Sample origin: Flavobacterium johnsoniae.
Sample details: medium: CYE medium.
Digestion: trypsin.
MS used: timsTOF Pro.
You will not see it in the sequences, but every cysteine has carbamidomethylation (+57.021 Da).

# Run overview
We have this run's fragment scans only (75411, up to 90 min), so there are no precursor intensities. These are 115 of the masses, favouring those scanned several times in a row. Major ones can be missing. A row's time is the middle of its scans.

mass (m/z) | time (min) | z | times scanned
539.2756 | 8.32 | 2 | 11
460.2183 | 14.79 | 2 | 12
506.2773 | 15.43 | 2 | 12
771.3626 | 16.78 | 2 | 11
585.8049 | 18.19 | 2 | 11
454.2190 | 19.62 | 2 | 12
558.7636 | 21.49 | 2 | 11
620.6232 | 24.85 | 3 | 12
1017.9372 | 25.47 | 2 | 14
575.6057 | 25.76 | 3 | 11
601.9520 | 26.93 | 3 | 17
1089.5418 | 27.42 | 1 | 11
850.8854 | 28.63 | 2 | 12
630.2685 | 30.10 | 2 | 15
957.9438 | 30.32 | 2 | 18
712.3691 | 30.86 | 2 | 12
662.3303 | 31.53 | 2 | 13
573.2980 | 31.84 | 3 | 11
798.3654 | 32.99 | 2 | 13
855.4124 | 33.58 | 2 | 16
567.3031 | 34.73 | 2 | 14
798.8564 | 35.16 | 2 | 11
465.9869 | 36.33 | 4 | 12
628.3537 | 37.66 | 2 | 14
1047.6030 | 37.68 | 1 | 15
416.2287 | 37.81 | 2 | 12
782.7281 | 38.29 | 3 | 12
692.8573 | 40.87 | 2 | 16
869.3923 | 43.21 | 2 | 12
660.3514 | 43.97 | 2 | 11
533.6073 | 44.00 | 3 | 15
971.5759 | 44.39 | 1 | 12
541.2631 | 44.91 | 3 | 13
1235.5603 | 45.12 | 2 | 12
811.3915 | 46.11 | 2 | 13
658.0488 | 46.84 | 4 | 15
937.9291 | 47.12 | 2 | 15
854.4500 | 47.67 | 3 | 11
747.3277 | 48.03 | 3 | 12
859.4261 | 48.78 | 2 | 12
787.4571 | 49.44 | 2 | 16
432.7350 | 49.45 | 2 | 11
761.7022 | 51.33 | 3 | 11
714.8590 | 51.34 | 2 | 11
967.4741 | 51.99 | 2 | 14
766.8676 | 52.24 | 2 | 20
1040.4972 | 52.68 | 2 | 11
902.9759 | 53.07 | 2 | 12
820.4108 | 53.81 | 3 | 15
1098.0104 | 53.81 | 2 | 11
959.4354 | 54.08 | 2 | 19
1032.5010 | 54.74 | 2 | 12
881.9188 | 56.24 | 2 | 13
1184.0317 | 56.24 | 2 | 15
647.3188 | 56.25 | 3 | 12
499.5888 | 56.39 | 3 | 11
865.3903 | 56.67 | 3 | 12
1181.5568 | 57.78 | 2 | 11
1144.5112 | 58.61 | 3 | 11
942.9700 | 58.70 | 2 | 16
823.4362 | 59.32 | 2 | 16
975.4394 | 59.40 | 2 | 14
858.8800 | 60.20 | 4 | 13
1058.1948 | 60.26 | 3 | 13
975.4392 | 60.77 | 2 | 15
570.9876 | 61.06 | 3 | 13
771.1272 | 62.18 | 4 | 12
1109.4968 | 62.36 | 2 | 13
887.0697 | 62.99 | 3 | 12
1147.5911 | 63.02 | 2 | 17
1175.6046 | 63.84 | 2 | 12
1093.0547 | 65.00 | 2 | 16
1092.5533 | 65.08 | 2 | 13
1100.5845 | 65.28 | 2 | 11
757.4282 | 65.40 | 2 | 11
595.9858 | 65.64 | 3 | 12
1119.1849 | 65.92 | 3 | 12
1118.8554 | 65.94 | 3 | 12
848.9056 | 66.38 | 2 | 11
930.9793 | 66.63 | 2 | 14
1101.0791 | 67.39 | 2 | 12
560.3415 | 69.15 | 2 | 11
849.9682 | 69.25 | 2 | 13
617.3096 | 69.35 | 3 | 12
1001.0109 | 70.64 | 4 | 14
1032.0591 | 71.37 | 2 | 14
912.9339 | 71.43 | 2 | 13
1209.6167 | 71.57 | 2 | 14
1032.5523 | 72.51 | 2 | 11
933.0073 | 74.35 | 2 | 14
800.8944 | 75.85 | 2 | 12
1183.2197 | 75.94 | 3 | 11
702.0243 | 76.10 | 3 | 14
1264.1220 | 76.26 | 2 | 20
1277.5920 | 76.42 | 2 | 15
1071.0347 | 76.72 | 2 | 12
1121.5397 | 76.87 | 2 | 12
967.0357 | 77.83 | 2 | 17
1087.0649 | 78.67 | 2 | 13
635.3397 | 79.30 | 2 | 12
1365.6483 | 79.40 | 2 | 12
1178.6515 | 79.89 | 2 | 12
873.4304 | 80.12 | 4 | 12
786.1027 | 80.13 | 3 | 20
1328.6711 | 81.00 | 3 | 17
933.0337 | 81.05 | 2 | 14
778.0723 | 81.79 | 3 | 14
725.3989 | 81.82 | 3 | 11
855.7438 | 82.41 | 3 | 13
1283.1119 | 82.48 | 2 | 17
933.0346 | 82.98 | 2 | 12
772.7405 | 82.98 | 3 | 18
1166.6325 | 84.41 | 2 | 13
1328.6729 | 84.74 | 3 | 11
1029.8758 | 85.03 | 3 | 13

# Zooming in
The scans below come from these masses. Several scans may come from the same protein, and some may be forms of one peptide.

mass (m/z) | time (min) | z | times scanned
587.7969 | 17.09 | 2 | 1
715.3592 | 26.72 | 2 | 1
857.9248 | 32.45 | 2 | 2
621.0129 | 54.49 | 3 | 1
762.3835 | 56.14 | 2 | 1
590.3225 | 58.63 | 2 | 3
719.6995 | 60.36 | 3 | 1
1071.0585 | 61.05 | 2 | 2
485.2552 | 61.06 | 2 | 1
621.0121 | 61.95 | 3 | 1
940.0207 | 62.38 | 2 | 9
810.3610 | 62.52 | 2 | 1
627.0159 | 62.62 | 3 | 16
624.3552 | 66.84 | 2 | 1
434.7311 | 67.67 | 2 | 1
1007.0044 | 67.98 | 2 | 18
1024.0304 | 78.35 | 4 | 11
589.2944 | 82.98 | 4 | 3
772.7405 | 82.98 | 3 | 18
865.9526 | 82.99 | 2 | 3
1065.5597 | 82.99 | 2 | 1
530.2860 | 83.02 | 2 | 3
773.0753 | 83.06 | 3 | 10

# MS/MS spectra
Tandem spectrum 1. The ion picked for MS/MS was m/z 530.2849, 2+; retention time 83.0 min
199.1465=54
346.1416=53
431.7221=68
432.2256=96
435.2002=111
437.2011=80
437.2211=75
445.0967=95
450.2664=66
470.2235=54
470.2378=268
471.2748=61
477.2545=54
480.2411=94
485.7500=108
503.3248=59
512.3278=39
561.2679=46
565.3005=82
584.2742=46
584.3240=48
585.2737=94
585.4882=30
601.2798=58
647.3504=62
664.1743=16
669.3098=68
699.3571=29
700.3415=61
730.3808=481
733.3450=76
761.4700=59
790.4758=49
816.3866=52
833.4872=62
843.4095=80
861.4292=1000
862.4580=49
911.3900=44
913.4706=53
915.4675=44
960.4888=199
Best match: VVMFLGEHK [0.99]
Protein: Outer membrane protein beta-barrel domain-containing protein (Fjoh_1311, A5FKD0)
Assigned peaks:
199.1465,b2
470.2378,y4
477.2545,b4
565.3005,y5-H2O
647.3504,b6
730.3808,y6
843.4095,y7-H2O
861.4292,y7
913.4706,b8
960.4888,y8

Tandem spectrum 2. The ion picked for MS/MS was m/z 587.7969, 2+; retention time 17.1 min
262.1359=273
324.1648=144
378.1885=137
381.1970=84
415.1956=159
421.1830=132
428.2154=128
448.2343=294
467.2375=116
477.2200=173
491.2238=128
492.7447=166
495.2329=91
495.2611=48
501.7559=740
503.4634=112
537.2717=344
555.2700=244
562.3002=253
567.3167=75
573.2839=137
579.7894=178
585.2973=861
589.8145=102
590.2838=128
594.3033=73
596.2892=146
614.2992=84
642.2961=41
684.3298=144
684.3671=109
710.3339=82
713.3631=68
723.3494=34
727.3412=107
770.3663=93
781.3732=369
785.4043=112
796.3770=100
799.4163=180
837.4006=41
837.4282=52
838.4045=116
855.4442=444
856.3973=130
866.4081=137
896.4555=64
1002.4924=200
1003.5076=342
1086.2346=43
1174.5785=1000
Best match: TAFGNVHSVDK [0.99]
Protein: Outer membrane protein beta-barrel domain-containing protein (Fjoh_1311, A5FKD0)
Assigned peaks:
262.1359,y2
324.1648,int(VHS)
428.2154,y8²⁺
448.2343,y4
491.2238,b5
492.7447,y9-H2O²⁺
501.7559,y9²⁺
537.2717,y10²⁺
585.2973,y5
590.2838,b6
684.3671,y6
710.3339,b7-NH3
727.3412,b7
781.3732,y7-NH3
796.3770,b8-H2O
837.4282,y8-H2O
838.4045,y8-NH3
855.4442,y8
1002.4924,y9
1174.5785,p

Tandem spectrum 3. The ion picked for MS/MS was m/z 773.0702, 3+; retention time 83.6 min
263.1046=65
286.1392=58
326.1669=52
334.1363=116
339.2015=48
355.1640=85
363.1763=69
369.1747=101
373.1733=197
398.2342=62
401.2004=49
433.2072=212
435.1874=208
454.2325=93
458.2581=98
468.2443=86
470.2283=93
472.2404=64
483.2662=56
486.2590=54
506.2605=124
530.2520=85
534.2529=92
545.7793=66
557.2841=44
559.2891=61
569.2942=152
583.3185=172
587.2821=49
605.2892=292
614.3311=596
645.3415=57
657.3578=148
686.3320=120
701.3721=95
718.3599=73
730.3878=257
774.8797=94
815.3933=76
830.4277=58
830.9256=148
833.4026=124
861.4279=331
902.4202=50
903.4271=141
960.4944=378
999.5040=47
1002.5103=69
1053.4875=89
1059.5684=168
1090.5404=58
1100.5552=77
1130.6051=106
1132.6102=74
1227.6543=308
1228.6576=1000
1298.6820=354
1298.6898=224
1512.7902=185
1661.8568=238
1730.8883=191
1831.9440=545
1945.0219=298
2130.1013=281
Relative to scan 1, the neutral mass is about 1257.63 Da heavier. Shared peaks include that scan's y6, y7 and y8.
Best match: SVGQ(deam)ITAFDVAPAVVMFLGEHK [0.90]
Protein: Outer membrane protein beta-barrel domain-containing protein (Fjoh_1311, A5FKD0)
Assigned peaks:
263.1046,int(FD)
286.1392,int(VGQ(deam))
339.2015,int(VAPA)
355.1640,b4-H2O
373.1733,b4
401.2004,int(GQ(deam)IT)
433.2072,int(AFDV)
435.1874,int(TAFD)
458.2581,a5
468.2443,b5-H2O
472.2404,y8-NH3²⁺
486.2590,b5
557.2841,y10-NH3²⁺
569.2942,b6-H2O
583.3185,y5
614.3311,y11²⁺
645.3415,int(PAVVMF)
730.3878,y6
830.4277,y15²⁺
861.4279,y7
902.4202,b9-H2O
960.4944,y8
1059.5684,y9
1090.5404,b11
1130.6051,y10
1227.6543,y11
1298.6898,y12
1512.7902,y14
1730.8883,y16
1831.9440,y17
1945.0219,y18

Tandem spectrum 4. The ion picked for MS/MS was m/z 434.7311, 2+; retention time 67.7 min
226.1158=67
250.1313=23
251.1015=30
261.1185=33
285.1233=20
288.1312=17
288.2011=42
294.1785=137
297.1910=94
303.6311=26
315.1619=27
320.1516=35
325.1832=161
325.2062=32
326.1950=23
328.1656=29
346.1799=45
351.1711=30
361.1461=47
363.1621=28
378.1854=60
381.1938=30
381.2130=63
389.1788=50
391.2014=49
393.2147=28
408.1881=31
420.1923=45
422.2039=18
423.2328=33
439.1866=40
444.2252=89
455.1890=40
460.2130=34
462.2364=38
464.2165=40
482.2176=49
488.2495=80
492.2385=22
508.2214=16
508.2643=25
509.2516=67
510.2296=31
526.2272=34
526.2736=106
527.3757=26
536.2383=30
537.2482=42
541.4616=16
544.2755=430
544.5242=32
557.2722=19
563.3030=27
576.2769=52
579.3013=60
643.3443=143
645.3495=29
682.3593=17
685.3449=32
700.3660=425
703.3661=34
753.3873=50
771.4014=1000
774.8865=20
Best match: PAGVYSFK [0.99]
Protein: Outer membrane protein beta-barrel domain-containing protein (Fjoh_1311, A5FKD0)
Assigned peaks:
226.1158,b3
251.1015,int(YS)
294.1785,y2
297.1910,a4
325.1832,b4
381.2130,y3
488.2495,b5
544.2755,y4
557.2722,b6-H2O
643.3443,y5
682.3593,y6-H2O
700.3660,y6
753.3873,y7-H2O
771.4014,y7

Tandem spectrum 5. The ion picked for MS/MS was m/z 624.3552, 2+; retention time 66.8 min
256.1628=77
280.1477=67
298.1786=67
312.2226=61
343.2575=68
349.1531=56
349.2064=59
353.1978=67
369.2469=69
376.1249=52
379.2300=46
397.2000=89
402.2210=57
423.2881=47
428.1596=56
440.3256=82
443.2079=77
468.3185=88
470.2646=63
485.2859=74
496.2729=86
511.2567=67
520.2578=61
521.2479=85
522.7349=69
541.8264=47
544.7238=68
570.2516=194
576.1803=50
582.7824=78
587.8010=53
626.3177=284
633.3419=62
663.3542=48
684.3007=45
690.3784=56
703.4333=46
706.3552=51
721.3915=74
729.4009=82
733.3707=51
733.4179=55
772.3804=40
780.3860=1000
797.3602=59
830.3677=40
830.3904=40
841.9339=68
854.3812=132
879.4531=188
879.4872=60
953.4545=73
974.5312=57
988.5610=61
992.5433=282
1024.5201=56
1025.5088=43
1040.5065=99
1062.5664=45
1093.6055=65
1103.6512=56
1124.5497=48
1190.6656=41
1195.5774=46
Best match: VGVLVPIHGDLE [0.70]
Protein: Outer membrane protein beta-barrel domain-containing protein (Fjoh_1311, A5FKD0), if the peptide is right
Assigned peaks:
256.1628,b3
369.2469,b4
468.3185,b5
485.2859,b10-H2O²⁺
541.8264,b11-H2O²⁺
570.2516,y5
780.3860,y7
879.4531,y8
974.5312,y9-H2O
992.5433,y9

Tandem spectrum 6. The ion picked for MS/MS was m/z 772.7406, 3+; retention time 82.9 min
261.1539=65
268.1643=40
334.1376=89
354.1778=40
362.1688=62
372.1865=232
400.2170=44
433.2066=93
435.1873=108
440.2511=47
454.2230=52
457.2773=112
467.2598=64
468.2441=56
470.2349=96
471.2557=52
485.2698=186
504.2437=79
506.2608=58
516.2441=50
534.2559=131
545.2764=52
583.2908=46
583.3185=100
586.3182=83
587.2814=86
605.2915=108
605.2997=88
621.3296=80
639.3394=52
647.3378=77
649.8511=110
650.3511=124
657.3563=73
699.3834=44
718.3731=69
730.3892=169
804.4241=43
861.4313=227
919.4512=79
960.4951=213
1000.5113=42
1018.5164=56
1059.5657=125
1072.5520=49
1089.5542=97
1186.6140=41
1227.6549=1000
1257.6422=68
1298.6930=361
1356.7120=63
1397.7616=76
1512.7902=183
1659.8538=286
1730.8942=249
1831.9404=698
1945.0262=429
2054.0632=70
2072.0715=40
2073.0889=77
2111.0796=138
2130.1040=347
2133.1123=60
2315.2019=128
Against scan 3, this peptide measures about 0.99 Da lighter. The peaks in common include scan 3's y8, y9, y11, y12, y14, y16, y17 and y18. Shifted by that mass: scan 3's b4 to 372.1865, b5 to 485.2698, b11 to 1089.5542.
Best match: SVGQITAFDVAPAVVMFLGEHK [0.99]
Protein: Outer membrane protein beta-barrel domain-containing protein (Fjoh_1311, A5FKD0)
Assigned peaks:
268.1643,int(VAP)
334.1376,int(AFD)
354.1778,b4-H2O
362.1688,int(FDV)
372.1865,b4
400.2170,int(GQIT)
433.2066,int(AFDV)
435.1873,int(TAFD)
457.2773,a5
467.2598,b5-H2O
468.2441,b5-NH3
470.2349,y4
485.2698,b5
583.3185,y5
586.3182,b6
639.3394,b7-H2O
649.8511,y12²⁺
650.3511,y12²⁺+i
657.3563,b7
699.3834,y13²⁺
730.3892,y6
804.4241,b8
861.4313,y7
919.4512,b9
960.4951,y8
1000.5113,b10-H2O
1018.5164,b10
1059.5657,y9
1089.5542,b11
1186.6140,b12
1227.6549,y11
1257.6422,b13
1298.6930,y12
1356.7120,b14
1397.7616,y13
1512.7902,y14
1659.8538,y15
1730.8942,y16
1831.9404,y17
1945.0262,y18
2073.0889,y19
2130.1040,y20

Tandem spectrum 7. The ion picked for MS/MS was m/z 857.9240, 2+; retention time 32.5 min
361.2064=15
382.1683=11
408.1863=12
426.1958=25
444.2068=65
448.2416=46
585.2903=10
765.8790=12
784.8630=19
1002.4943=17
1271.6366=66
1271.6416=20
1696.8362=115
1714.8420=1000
Compared with scan 2, this peptide measures about 540.25 Da heavier. Recurring here: scan 2's y4, y5 and y9.
Best match: SPTGTPTAFGNVHSVDK [0.90]
Protein: Outer membrane protein beta-barrel domain-containing protein (Fjoh_1311, A5FKD0)
Assigned peaks:
361.2064,y3
426.1958,b5-H2O
444.2068,b5
448.2416,y4
585.2903,y5
765.8790,y15²⁺
784.8630,b16²⁺
1002.4943,y9
1271.6366,y12
1714.8420,p

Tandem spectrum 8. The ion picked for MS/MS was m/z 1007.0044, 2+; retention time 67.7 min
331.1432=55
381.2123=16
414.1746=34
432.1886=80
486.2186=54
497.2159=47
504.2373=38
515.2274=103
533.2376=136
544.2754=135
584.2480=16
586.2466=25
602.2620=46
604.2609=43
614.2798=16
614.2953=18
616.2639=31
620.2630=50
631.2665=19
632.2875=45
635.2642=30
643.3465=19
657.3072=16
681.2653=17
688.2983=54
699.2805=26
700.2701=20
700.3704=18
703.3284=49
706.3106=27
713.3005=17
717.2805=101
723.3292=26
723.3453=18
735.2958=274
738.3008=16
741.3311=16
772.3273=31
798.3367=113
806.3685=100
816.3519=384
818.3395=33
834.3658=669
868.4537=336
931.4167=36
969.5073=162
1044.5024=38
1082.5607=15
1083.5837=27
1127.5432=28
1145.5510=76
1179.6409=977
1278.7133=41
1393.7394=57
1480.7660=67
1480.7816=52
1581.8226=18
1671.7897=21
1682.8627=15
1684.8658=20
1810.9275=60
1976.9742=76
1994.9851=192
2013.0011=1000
Relative to scan 4, this peptide measures about 1144.55 Da heavier. The peaks in common include scan 4's y3, y4, y5 and y6.
Best match: MAQTTSDVPITPAGVYSFK [0.99]
Protein: Outer membrane protein beta-barrel domain-containing protein (Fjoh_1311, A5FKD0)
Assigned peaks:
331.1432,b3
381.2123,y3
414.1746,b4-H2O
432.1886,b4
515.2274,b5-H2O
533.2376,b5
544.2754,y4
602.2620,b6-H2O
620.2630,b6
643.3465,y5
700.3704,y6
717.2805,b7-H2O
735.2958,b7
806.3685,a8
816.3519,b8-H2O
834.3658,b8
868.4537,y8
931.4167,b9
969.5073,y9
1044.5024,b10
1127.5432,b11-H2O
1145.5510,b11
1179.6409,y11
1278.7133,y12
1393.7394,y13
1480.7660,y14
1581.8226,y15
1682.8627,y16
1810.9275,y17
2013.0011,p

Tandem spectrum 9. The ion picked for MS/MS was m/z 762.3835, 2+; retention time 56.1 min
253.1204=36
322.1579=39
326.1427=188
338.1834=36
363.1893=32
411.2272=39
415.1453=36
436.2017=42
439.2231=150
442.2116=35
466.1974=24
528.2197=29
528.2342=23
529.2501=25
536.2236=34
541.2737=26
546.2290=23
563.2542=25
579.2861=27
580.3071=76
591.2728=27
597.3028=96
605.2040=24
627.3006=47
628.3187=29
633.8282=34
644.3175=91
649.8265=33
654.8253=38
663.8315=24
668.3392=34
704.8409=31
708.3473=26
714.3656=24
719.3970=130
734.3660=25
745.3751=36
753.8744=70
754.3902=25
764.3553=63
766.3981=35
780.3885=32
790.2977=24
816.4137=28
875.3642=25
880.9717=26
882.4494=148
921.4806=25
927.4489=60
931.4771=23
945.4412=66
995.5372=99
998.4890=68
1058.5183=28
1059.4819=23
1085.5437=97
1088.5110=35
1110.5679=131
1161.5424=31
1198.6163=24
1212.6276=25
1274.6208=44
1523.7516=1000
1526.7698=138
Best match: TSHLSAFAELEYR [0.99]
Protein: Outer membrane protein beta-barrel domain-containing protein (Fjoh_1311, A5FKD0)
Assigned peaks:
326.1427,b3
338.1834,y2
439.2231,b4
579.2861,b6-H2O
580.3071,y4
597.3028,b6
668.3392,y11²⁺
753.8744,p-NH3²⁺
780.3885,y6
927.4489,y7
998.4890,y8
1085.5437,y9
1198.6163,y10
1523.7516,p

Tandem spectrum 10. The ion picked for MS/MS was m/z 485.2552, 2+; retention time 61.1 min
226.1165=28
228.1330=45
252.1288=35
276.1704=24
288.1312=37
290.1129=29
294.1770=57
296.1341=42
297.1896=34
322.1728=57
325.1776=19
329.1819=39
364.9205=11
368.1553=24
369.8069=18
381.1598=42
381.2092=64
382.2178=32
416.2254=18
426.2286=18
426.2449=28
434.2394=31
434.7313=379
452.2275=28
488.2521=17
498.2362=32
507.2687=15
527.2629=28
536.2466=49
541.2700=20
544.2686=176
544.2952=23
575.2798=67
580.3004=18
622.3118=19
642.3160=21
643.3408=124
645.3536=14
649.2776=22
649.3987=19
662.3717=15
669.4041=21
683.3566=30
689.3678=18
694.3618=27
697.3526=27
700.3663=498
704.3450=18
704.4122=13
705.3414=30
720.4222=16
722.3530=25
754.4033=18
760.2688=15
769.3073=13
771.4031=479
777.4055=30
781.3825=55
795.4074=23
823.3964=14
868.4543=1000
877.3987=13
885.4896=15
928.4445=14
Compared with scan 4, the neutral mass is about 101.05 Da heavier. The peaks in common include that scan's y2, y3, y4, y5, y6 and y7. Shifted by that mass: scan 4's b4 to 426.2286 (b5 here).
Best match: TPAGVYSFK [0.99]
Protein: Outer membrane protein beta-barrel domain-containing protein (Fjoh_1311, A5FKD0)
Assigned peaks:
226.1165,int(PAG)
228.1330,int(AGV)
252.1288,b3-H2O
276.1704,y2-H2O
294.1770,y2
322.1728,y5²⁺
381.2092,y3
426.2286,b5
434.7313,y8²⁺
544.2686,y4
575.2798,int(PAGVYS)
643.3408,y5
700.3663,y6
771.4031,y7
823.3964,b8
868.4543,y8

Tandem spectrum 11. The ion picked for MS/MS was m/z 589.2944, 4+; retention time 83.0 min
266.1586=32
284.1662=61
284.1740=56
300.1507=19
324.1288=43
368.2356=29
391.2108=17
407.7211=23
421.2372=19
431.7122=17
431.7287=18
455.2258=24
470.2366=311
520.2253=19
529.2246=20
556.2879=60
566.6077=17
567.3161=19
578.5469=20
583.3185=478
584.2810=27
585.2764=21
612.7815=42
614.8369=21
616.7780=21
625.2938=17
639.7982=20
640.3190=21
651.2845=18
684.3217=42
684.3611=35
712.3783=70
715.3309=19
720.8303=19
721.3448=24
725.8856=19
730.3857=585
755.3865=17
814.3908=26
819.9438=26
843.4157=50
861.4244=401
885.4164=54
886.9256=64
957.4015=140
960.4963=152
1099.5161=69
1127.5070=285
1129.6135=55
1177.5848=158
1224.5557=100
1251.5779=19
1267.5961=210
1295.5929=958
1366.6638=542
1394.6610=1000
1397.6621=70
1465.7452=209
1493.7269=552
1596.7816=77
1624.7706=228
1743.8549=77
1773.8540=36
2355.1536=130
Compared with scan 6, this peptide measures about 37.95 Da heavier. Shared peaks include scan 6's y4, y5, y6, y7 and y8. Moved by the same mass: that scan's b9 to 957.4015, b11 to 1127.5070, b12 to 1224.5557, b13 to 1295.5929, b14 to 1394.6610.
Best match: SVGQITAFDVAPAVVMFLGEHK + a calcium ion in place of two protons (+37.947 Da) (site open) [0.90]
Protein: Outer membrane protein beta-barrel domain-containing protein (Fjoh_1311, A5FKD0)
Assigned peaks:
266.1586,y2-H2O
284.1740,y2
324.1288,int(GEH)
470.2366,y4
566.6077,y15³⁺
583.3185,y5
712.3783,y6-H2O
730.3857,y6
843.4157,y7-H2O
861.4244,y7
957.4015,b9
960.4963,y8
1127.5070,b11
1177.5848,p²⁺
1224.5557,b12
1267.5961,a13
1295.5929,b13
1366.6638,a14
1394.6610,b14
1493.7269,b15
1596.7816,a16
1624.7706,b16

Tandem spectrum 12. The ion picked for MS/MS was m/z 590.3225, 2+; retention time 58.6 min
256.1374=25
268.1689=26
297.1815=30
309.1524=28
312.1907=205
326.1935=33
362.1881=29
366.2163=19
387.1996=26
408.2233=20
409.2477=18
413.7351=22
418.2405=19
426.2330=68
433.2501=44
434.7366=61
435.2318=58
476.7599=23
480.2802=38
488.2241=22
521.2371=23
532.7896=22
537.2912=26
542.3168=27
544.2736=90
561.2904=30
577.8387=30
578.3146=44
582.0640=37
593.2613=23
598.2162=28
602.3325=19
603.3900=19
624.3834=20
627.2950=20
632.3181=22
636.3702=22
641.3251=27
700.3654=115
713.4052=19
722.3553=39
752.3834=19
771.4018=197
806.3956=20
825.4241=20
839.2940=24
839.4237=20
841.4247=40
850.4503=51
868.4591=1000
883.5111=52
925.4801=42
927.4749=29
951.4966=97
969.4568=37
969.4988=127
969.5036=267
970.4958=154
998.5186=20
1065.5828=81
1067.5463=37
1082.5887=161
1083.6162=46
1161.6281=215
Compared with scan 10, this peptide measures about 210.13 Da heavier. The peaks in common include scan 10's y4, y6, y7, y8 and y8²⁺. Shifted by that mass: scan 10's b5 to 636.3702 (b7 here).
Best match: PITPAGVYSFK [0.99]
Protein: Outer membrane protein beta-barrel domain-containing protein (Fjoh_1311, A5FKD0)
Assigned peaks:
312.1907,b3
409.2477,b4
434.7366,y8²⁺
480.2802,b5
532.7896,y10-H2O²⁺
544.2736,y4
636.3702,b7
700.3654,y6
771.4018,y7
850.4503,y8-H2O
868.4591,y8
951.4966,y9-H2O
969.5036,y9
1082.5887,y10

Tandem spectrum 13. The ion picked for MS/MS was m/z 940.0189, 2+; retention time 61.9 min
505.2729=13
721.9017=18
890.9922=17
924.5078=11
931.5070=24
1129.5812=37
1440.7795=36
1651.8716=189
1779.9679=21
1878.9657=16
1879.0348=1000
Best match: VKPNPTIGFTAALGTTYK [0.60]
Protein: Outer membrane protein beta-barrel domain-containing protein (Fjoh_1311, A5FKD0), if the peptide is right
Assigned peaks:
931.5070,p-NH3²⁺
1129.5812,y11
1440.7795,y14
1651.8716,y16
1779.9679,y17
1879.0348,p

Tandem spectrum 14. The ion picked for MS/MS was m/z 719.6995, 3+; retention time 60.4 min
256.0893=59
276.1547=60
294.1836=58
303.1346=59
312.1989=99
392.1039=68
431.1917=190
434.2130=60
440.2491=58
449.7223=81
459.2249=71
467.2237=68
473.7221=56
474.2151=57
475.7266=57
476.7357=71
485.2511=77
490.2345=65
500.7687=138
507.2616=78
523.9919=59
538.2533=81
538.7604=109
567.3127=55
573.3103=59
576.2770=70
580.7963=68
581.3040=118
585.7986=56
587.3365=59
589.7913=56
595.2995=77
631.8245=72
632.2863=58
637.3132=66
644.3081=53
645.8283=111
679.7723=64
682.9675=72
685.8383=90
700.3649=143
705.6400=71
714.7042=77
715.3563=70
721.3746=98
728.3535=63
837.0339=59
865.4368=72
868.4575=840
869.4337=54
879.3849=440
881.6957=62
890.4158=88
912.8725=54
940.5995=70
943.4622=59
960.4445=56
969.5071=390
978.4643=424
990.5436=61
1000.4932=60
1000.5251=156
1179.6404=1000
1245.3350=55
Against scan 8, this peptide measures about 144.08 Da heavier. Recurring here: scan 8's y6, y8, y9 and y11. Moved by the same mass: that scan's b4 to 576.2770 (b5 here), b7 to 879.3849 (b8 here), b8 to 978.4643 (b9 here).
Best match: KM(ox)AQTTSDVPITPAGVYSFK [0.90]
Protein: Outer membrane protein beta-barrel domain-containing protein (Fjoh_1311, A5FKD0)
Assigned peaks:
294.1836,y2
431.1917,b8-H2O²⁺
476.7357,y9-NH3²⁺
485.2511,y9²⁺
538.2533,b10²⁺
576.2770,b5
585.7986,b11-H2O²⁺
700.3649,y6
868.4575,y8
879.3849,b8
960.4445,b9-H2O
969.5071,y9
978.4643,b9
1179.6404,y11

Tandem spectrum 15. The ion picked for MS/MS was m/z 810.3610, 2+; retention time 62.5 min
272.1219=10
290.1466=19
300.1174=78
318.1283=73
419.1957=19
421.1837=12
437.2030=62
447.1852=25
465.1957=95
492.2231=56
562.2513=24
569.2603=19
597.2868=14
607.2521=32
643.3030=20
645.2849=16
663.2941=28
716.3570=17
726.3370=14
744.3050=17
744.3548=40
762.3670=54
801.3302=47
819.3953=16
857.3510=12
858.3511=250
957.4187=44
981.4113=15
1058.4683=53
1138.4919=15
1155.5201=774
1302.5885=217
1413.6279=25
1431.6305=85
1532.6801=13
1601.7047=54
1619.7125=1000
Best match: STEFPTVGGHDAMDR [0.99]
Protein: Outer membrane protein beta-barrel domain-containing protein (Fjoh_1311, A5FKD0)
Assigned peaks:
290.1466,y2
300.1174,b3-H2O
318.1283,b3
421.1837,y3
437.2030,a4
447.1852,b4-H2O
465.1957,b4
492.2231,y4
562.2513,b5
569.2603,y11-H2O²⁺
607.2521,y5
645.2849,b6-H2O
663.2941,b6
744.3050,y6
744.3548,b7-H2O
762.3670,b7
801.3302,y7
819.3953,b8
858.3511,y8
957.4187,y9
1058.4683,y10
1138.4919,y11-NH3
1155.5201,y11
1302.5885,y12
1413.6279,y13-H2O
1431.6305,y13
1532.6801,y14
1619.7125,p

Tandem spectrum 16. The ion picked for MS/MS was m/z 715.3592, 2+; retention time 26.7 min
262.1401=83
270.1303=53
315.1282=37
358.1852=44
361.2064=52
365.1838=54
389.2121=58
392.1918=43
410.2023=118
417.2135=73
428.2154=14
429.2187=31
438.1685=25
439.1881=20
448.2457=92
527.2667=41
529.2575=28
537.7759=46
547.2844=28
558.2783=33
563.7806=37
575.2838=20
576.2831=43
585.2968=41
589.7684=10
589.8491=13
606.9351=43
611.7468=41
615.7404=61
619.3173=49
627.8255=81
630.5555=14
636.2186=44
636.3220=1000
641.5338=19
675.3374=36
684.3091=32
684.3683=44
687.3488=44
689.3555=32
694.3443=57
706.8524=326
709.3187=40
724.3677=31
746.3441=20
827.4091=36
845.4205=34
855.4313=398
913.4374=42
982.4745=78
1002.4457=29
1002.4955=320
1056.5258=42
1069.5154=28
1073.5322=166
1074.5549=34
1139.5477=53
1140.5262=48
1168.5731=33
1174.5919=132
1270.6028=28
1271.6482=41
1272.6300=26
Compared with scan 2, the neutral mass is about 255.12 Da heavier. The peaks in common include that scan's y2, y4, y5, y6, y8 and y9. Moved by the same mass: that scan's b5 to 746.3441 (b8 here), b6 to 845.4205 (b9 here), b7 to 982.4745 (b10 here).
Best match: GTPTAFGNVHSVDK [0.99]
Protein: Outer membrane protein beta-barrel domain-containing protein (Fjoh_1311, A5FKD0)
Assigned peaks:
262.1401,y2
361.2064,y3
410.2023,b5-H2O
417.2135,int(PTAF)
428.2154,b5
448.2457,y4
547.2844,a6
575.2838,b6
576.2831,b12-NH3²⁺
585.2968,y5
636.3220,y12²⁺
684.3683,y6
706.8524,p-NH3²⁺
746.3441,b8
827.4091,b9-H2O
845.4205,b9
855.4313,y8
982.4745,b10
1002.4955,y9
1056.5258,y10-NH3
1069.5154,b11
1073.5322,y10
1168.5731,b12
1174.5919,y11
1271.6482,y12

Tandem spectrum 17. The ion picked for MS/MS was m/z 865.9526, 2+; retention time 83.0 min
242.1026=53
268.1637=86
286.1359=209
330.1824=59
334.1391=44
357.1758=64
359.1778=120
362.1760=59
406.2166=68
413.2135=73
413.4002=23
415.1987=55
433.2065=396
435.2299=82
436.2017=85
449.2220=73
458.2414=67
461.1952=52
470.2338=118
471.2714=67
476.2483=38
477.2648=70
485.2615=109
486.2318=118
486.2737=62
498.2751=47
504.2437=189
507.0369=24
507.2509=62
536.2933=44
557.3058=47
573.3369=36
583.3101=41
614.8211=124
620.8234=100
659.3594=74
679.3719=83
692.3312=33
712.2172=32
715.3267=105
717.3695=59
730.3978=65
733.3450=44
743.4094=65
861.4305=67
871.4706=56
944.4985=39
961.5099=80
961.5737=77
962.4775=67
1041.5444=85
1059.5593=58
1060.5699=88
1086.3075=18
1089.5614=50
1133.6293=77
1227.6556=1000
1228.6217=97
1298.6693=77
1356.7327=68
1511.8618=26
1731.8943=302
Against scan 6, the neutral mass is about 585.31 Da lighter. The peaks in common include that scan's y4, y5, y6, y7, y9, y11 and y12. Shifted by that mass: that scan's b9 to 334.1391 (b3 here), b10 to 433.2065 (b4 here), b11 to 504.2437 (b5 here).
Best match: AFDVAPAVVMFLGEHK [0.99]
Protein: Outer membrane protein beta-barrel domain-containing protein (Fjoh_1311, A5FKD0)
Assigned peaks:
268.1637,int(VAP)
330.1824,int(VVM)
334.1391,b3
413.2135,y3
415.1987,b4-H2O
433.2065,b4
449.2220,int(MFLG)
470.2338,y4
476.2483,a5
486.2318,b5-H2O
498.2751,int(PAVVM)
504.2437,b5
583.3101,y5
730.3978,y6
861.4305,y7
1041.5444,y9-H2O
1059.5593,y9
1227.6556,y11
1298.6693,y12

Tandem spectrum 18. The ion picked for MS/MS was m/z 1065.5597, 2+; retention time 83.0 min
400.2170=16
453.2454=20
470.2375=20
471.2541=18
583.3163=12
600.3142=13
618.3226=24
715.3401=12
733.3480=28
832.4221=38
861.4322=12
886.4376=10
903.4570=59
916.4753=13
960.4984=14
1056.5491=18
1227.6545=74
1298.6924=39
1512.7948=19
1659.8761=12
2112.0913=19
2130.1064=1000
Against scan 6, the neutral mass is about 186.10 Da lighter. Recurring here: scan 6's y4, y5, y7, y8, y11, y12, y14 and y15. Moved by the same mass: scan 6's b6 to 400.2170 (b4 here), b7 to 471.2541 (b5 here), b8 to 618.3226 (b6 here), b9 to 733.3480 (b7 here), b10 to 832.4221 (b8 here).
Best match: GQITAFDVAPAVVMFLGEHK [0.99]
Protein: Outer membrane protein beta-barrel domain-containing protein (Fjoh_1311, A5FKD0)
Assigned peaks:
400.2170,b4
453.2454,b5-H2O
470.2375,y4
471.2541,b5
583.3163,y5
600.3142,b6-H2O
618.3226,b6
715.3401,b7-H2O
733.3480,b7
832.4221,b8
861.4322,y7
886.4376,b9-NH3
903.4570,b9
916.4753,y17²⁺
960.4984,y8
1056.5491,p-H2O²⁺
1227.6545,y11
1298.6924,y12
1512.7948,y14
1659.8761,y15
2130.1064,p

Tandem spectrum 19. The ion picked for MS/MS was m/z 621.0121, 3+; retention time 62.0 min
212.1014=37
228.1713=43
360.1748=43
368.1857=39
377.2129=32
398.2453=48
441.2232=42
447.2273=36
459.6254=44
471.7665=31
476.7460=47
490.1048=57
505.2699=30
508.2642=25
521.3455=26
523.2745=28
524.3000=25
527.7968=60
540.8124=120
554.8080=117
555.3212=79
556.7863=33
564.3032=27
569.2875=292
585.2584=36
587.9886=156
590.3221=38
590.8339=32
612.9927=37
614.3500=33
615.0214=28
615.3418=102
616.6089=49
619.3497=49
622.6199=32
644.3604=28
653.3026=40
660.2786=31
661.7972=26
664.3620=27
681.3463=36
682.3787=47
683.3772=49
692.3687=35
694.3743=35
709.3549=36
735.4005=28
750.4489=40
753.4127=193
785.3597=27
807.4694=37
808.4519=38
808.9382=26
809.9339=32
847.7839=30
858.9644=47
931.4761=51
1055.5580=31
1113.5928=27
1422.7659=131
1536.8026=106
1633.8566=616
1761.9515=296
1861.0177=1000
Best match: VKPNPTIGFT(-h2o)AALGTTYK [0.85]
Protein: Outer membrane protein beta-barrel domain-containing protein (Fjoh_1311, A5FKD0)
Assigned peaks:
212.1014,int(PN)
228.1713,b2
377.2129,y7²⁺
554.8080,b11²⁺
569.2875,y5
587.9886,y17³⁺
590.3221,b12²⁺
615.3418,p-NH3³⁺
619.3497,b6-H2O
664.3620,y6-H2O
682.3787,y6
735.4005,y7-H2O
750.4489,b7
753.4127,y7
807.4694,b8
1422.7659,y14
1536.8026,y15
1633.8566,y16
1761.9515,y17
1861.0177,p

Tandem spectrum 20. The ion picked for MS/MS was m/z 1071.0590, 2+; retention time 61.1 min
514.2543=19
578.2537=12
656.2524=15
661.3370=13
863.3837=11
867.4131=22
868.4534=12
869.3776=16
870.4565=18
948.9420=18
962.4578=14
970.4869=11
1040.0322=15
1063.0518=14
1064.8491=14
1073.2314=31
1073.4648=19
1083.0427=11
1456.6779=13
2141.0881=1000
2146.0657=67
Against scan 8, the neutral mass is about 128.11 Da heavier. Recurring here: scan 8's y8. Shifted by that mass: that scan's b5 to 661.3370 (b6 here), b8 to 962.4578 (b9 here).
Best match: KMAQTTSDVPITPAGVYSFK [0.60]
Protein: Outer membrane protein beta-barrel domain-containing protein (Fjoh_1311, A5FKD0), if the peptide is right
Assigned peaks:
661.3370,b6
863.3837,b8
868.4534,y8
962.4578,b9
2141.0881,p

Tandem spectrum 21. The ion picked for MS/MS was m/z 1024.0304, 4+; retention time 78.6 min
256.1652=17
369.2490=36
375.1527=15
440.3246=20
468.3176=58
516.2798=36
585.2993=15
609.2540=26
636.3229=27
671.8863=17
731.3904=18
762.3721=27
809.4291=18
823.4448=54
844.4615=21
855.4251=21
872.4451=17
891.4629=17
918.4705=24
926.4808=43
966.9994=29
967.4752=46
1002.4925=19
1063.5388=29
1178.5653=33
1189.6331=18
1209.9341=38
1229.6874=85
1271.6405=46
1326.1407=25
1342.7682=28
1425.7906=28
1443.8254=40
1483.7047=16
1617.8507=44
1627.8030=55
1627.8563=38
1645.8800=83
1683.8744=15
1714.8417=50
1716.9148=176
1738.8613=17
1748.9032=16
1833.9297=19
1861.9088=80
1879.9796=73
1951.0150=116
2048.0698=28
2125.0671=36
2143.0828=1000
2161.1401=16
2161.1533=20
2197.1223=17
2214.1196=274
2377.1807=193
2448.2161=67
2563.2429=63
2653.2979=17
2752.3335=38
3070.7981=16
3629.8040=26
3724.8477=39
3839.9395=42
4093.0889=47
Against scan 7, this peptide measures about 2378.26 Da heavier. Shared peaks include that scan's y5, y9 and y12.
Best match: VGVLVPIHGDLEITSDAYAPIAFSPTGTPTAFGNVHSVDK [0.99]
Protein: Outer membrane protein beta-barrel domain-containing protein (Fjoh_1311, A5FKD0)
Assigned peaks:
256.1652,b3
369.2490,b4
375.1527,int(TSDA)
440.3246,a5
468.3176,b5
516.2798,int(PIAFS)
585.2993,y5
636.3229,y12²⁺
671.8863,b13²⁺
823.4448,b16²⁺
855.4251,y8
966.9994,b19-H2O²⁺
1002.4925,y9
1063.5388,y21-NH3²⁺
1229.6874,b12
1271.6405,y12
1342.7682,b13
1443.8254,b14
1627.8030,y16
1627.8563,b16-H2O
1645.8800,b16
1714.8417,y17
1716.9148,b17
1861.9088,y18
1879.9796,b18
1951.0150,b19
2048.0698,b20
2125.0671,y21-H2O
2143.0828,y21
2161.1533,b21
2214.1196,y22
2377.1807,y23
2448.2161,y24
2563.2429,y25
3724.8477,y36
4093.0889,p

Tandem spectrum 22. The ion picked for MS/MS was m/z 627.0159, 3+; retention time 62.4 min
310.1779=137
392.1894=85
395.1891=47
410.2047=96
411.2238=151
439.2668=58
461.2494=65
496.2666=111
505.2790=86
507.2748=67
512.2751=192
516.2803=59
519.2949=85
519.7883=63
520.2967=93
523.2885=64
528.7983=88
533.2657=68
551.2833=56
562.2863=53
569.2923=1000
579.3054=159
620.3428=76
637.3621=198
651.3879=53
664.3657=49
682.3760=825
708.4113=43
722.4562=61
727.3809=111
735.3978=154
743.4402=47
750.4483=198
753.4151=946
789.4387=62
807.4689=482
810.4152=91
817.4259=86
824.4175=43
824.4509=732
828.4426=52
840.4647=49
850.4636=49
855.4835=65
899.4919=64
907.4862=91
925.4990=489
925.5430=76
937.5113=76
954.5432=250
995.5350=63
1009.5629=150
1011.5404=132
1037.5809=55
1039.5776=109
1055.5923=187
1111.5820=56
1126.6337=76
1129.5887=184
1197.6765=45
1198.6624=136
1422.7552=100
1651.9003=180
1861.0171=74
Relative to scan 19, this peptide measures about 18.01 Da heavier. Recurring here: that scan's b7, b8, y5, y6 and y7.
Best match: VKPNPTIGFTAALGTTYK [0.99]
Protein: Outer membrane protein beta-barrel domain-containing protein (Fjoh_1311, A5FKD0)
Assigned peaks:
310.1779,y2
410.2047,int(PNPT)
411.2238,y3
439.2668,b4
512.2751,y4
516.2803,int(PTIGF)
519.2949,b5-NH3
519.7883,b10-NH3²⁺
523.2885,int(PNPTI)
551.2833,y5-H2O
569.2923,y5
620.3428,b6-NH3
637.3621,b6
664.3657,y6-H2O
682.3760,y6
722.4562,a7
735.3978,y7-H2O
750.4483,b7
753.4151,y7
807.4689,b8
817.4259,y16-H2O²⁺
824.4509,y8
907.4862,y9-H2O
925.4990,y9
937.5113,b9-NH3
954.5432,b9
1037.5809,b10-H2O
1055.5923,b10
1111.5820,y11-H2O
1126.6337,b11
1129.5887,y11
1197.6765,b12
1422.7552,y14-H2O

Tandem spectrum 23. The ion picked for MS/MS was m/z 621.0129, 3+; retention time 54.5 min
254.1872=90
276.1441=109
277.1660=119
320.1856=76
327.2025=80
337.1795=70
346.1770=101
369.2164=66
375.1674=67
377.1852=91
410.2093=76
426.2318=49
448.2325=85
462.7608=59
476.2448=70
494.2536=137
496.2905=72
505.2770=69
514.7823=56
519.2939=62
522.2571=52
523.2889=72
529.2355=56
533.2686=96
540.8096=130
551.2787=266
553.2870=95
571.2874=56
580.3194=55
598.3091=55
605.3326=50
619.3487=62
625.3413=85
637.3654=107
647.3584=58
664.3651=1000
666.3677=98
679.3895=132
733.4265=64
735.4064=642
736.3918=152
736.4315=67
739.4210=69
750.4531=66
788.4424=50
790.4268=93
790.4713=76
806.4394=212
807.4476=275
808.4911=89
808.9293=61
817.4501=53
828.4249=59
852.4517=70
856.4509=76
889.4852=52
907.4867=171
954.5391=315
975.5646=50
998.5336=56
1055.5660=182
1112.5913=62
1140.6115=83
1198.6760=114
Best match: VKPNPTIGFTAALGT(-h2o)TYK [0.20]; or VKPNPTIGFTAALGTT(-h2o)YK [0.20]
Positional isomers that this scan does not fully resolve.
Protein: Outer membrane protein beta-barrel domain-containing protein (Fjoh_1311, A5FKD0), if the peptide is right
Assigned peaks, assuming the first:
276.1441,y5²⁺
426.2318,int(NPTI)
476.2448,y4-H2O
519.2939,b5-NH3
523.2889,int(PNPTI)
533.2686,y5-H2O
551.2787,y5
619.3487,b6-H2O
637.3654,b6
647.3584,b13-NH3²⁺
664.3651,y6
733.4265,b7-NH3
735.4064,y7
750.4531,b7
806.4394,y8
907.4867,y9
954.5391,b9

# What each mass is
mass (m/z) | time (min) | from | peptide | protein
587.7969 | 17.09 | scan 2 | TAFGNVHSVDK | Outer membrane protein beta-barrel domain-containing protein (A5FKD0)
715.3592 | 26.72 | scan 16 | GTPTAFGNVHSVDK | Outer membrane protein beta-barrel domain-containing protein (A5FKD0)
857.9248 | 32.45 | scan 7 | SPTGTPTAFGNVHSVDK | Outer membrane protein beta-barrel domain-containing protein (A5FKD0)
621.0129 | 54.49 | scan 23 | VKPNPTIGFTAALGT(-h2o)TYK (only a guess) | Outer membrane protein beta-barrel domain-containing protein (A5FKD0), if the peptide is right
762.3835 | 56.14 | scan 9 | TSHLSAFAELEYR | Outer membrane protein beta-barrel domain-containing protein (A5FKD0)
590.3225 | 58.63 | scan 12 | PITPAGVYSFK | Outer membrane protein beta-barrel domain-containing protein (A5FKD0)
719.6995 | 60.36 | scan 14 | KM(ox)AQTTSDVPITPAGVYSFK | Outer membrane protein beta-barrel domain-containing protein (A5FKD0)
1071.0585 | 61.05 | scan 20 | KMAQTTSDVPITPAGVYSFK (uncertain) | Outer membrane protein beta-barrel domain-containing protein (A5FKD0), if the peptide is right
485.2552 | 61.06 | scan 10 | TPAGVYSFK | Outer membrane protein beta-barrel domain-containing protein (A5FKD0)
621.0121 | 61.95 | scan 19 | VKPNPTIGFT(-h2o)AALGTTYK | Outer membrane protein beta-barrel domain-containing protein (A5FKD0)
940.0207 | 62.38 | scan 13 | VKPNPTIGFTAALGTTYK (uncertain) | Outer membrane protein beta-barrel domain-containing protein (A5FKD0), if the peptide is right
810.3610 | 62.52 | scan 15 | STEFPTVGGHDAMDR | Outer membrane protein beta-barrel domain-containing protein (A5FKD0)
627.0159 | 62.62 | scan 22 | VKPNPTIGFTAALGTTYK | Outer membrane protein beta-barrel domain-containing protein (A5FKD0)
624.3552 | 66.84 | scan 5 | VGVLVPIHGDLE (uncertain) | Outer membrane protein beta-barrel domain-containing protein (A5FKD0), if the peptide is right
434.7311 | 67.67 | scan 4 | PAGVYSFK | Outer membrane protein beta-barrel domain-containing protein (A5FKD0)
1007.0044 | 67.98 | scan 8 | MAQTTSDVPITPAGVYSFK | Outer membrane protein beta-barrel domain-containing protein (A5FKD0)
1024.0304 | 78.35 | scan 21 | VGVLVPIHGDLEITSDAYAPIAFSPTGTPTAFGNVHSVDK | Outer membrane protein beta-barrel domain-containing protein (A5FKD0)
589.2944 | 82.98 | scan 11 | SVGQITAFDVAPAVVMFLGEHK and a calcium ion in place of two protons (+37.947 Da), position not fixed by the fragments | Outer membrane protein beta-barrel domain-containing protein (A5FKD0)
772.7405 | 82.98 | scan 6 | SVGQITAFDVAPAVVMFLGEHK | Outer membrane protein beta-barrel domain-containing protein (A5FKD0)
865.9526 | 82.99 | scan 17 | AFDVAPAVVMFLGEHK | Outer membrane protein beta-barrel domain-containing protein (A5FKD0)
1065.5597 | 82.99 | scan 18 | GQITAFDVAPAVVMFLGEHK | Outer membrane protein beta-barrel domain-containing protein (A5FKD0)
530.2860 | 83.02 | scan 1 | VVMFLGEHK | Outer membrane protein beta-barrel domain-containing protein (A5FKD0)
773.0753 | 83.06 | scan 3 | SVGQ(deam)ITAFDVAPAVVMFLGEHK | Outer membrane protein beta-barrel domain-containing protein (A5FKD0)

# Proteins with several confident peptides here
- Scans 1, 2, 3, 4, 6, 7, 8, 9, 10, 11, 12, 14, 15, 16, 17, 18, 19, 21 and 22: 16 peptides of Outer membrane protein beta-barrel domain-containing protein (Fjoh_1311, A5FKD0). These scans cover residues 44-58, 108-149, 157-214 and 216-228 of its 308 residues. Scans 5, 13, 20 and 23 may belong here too.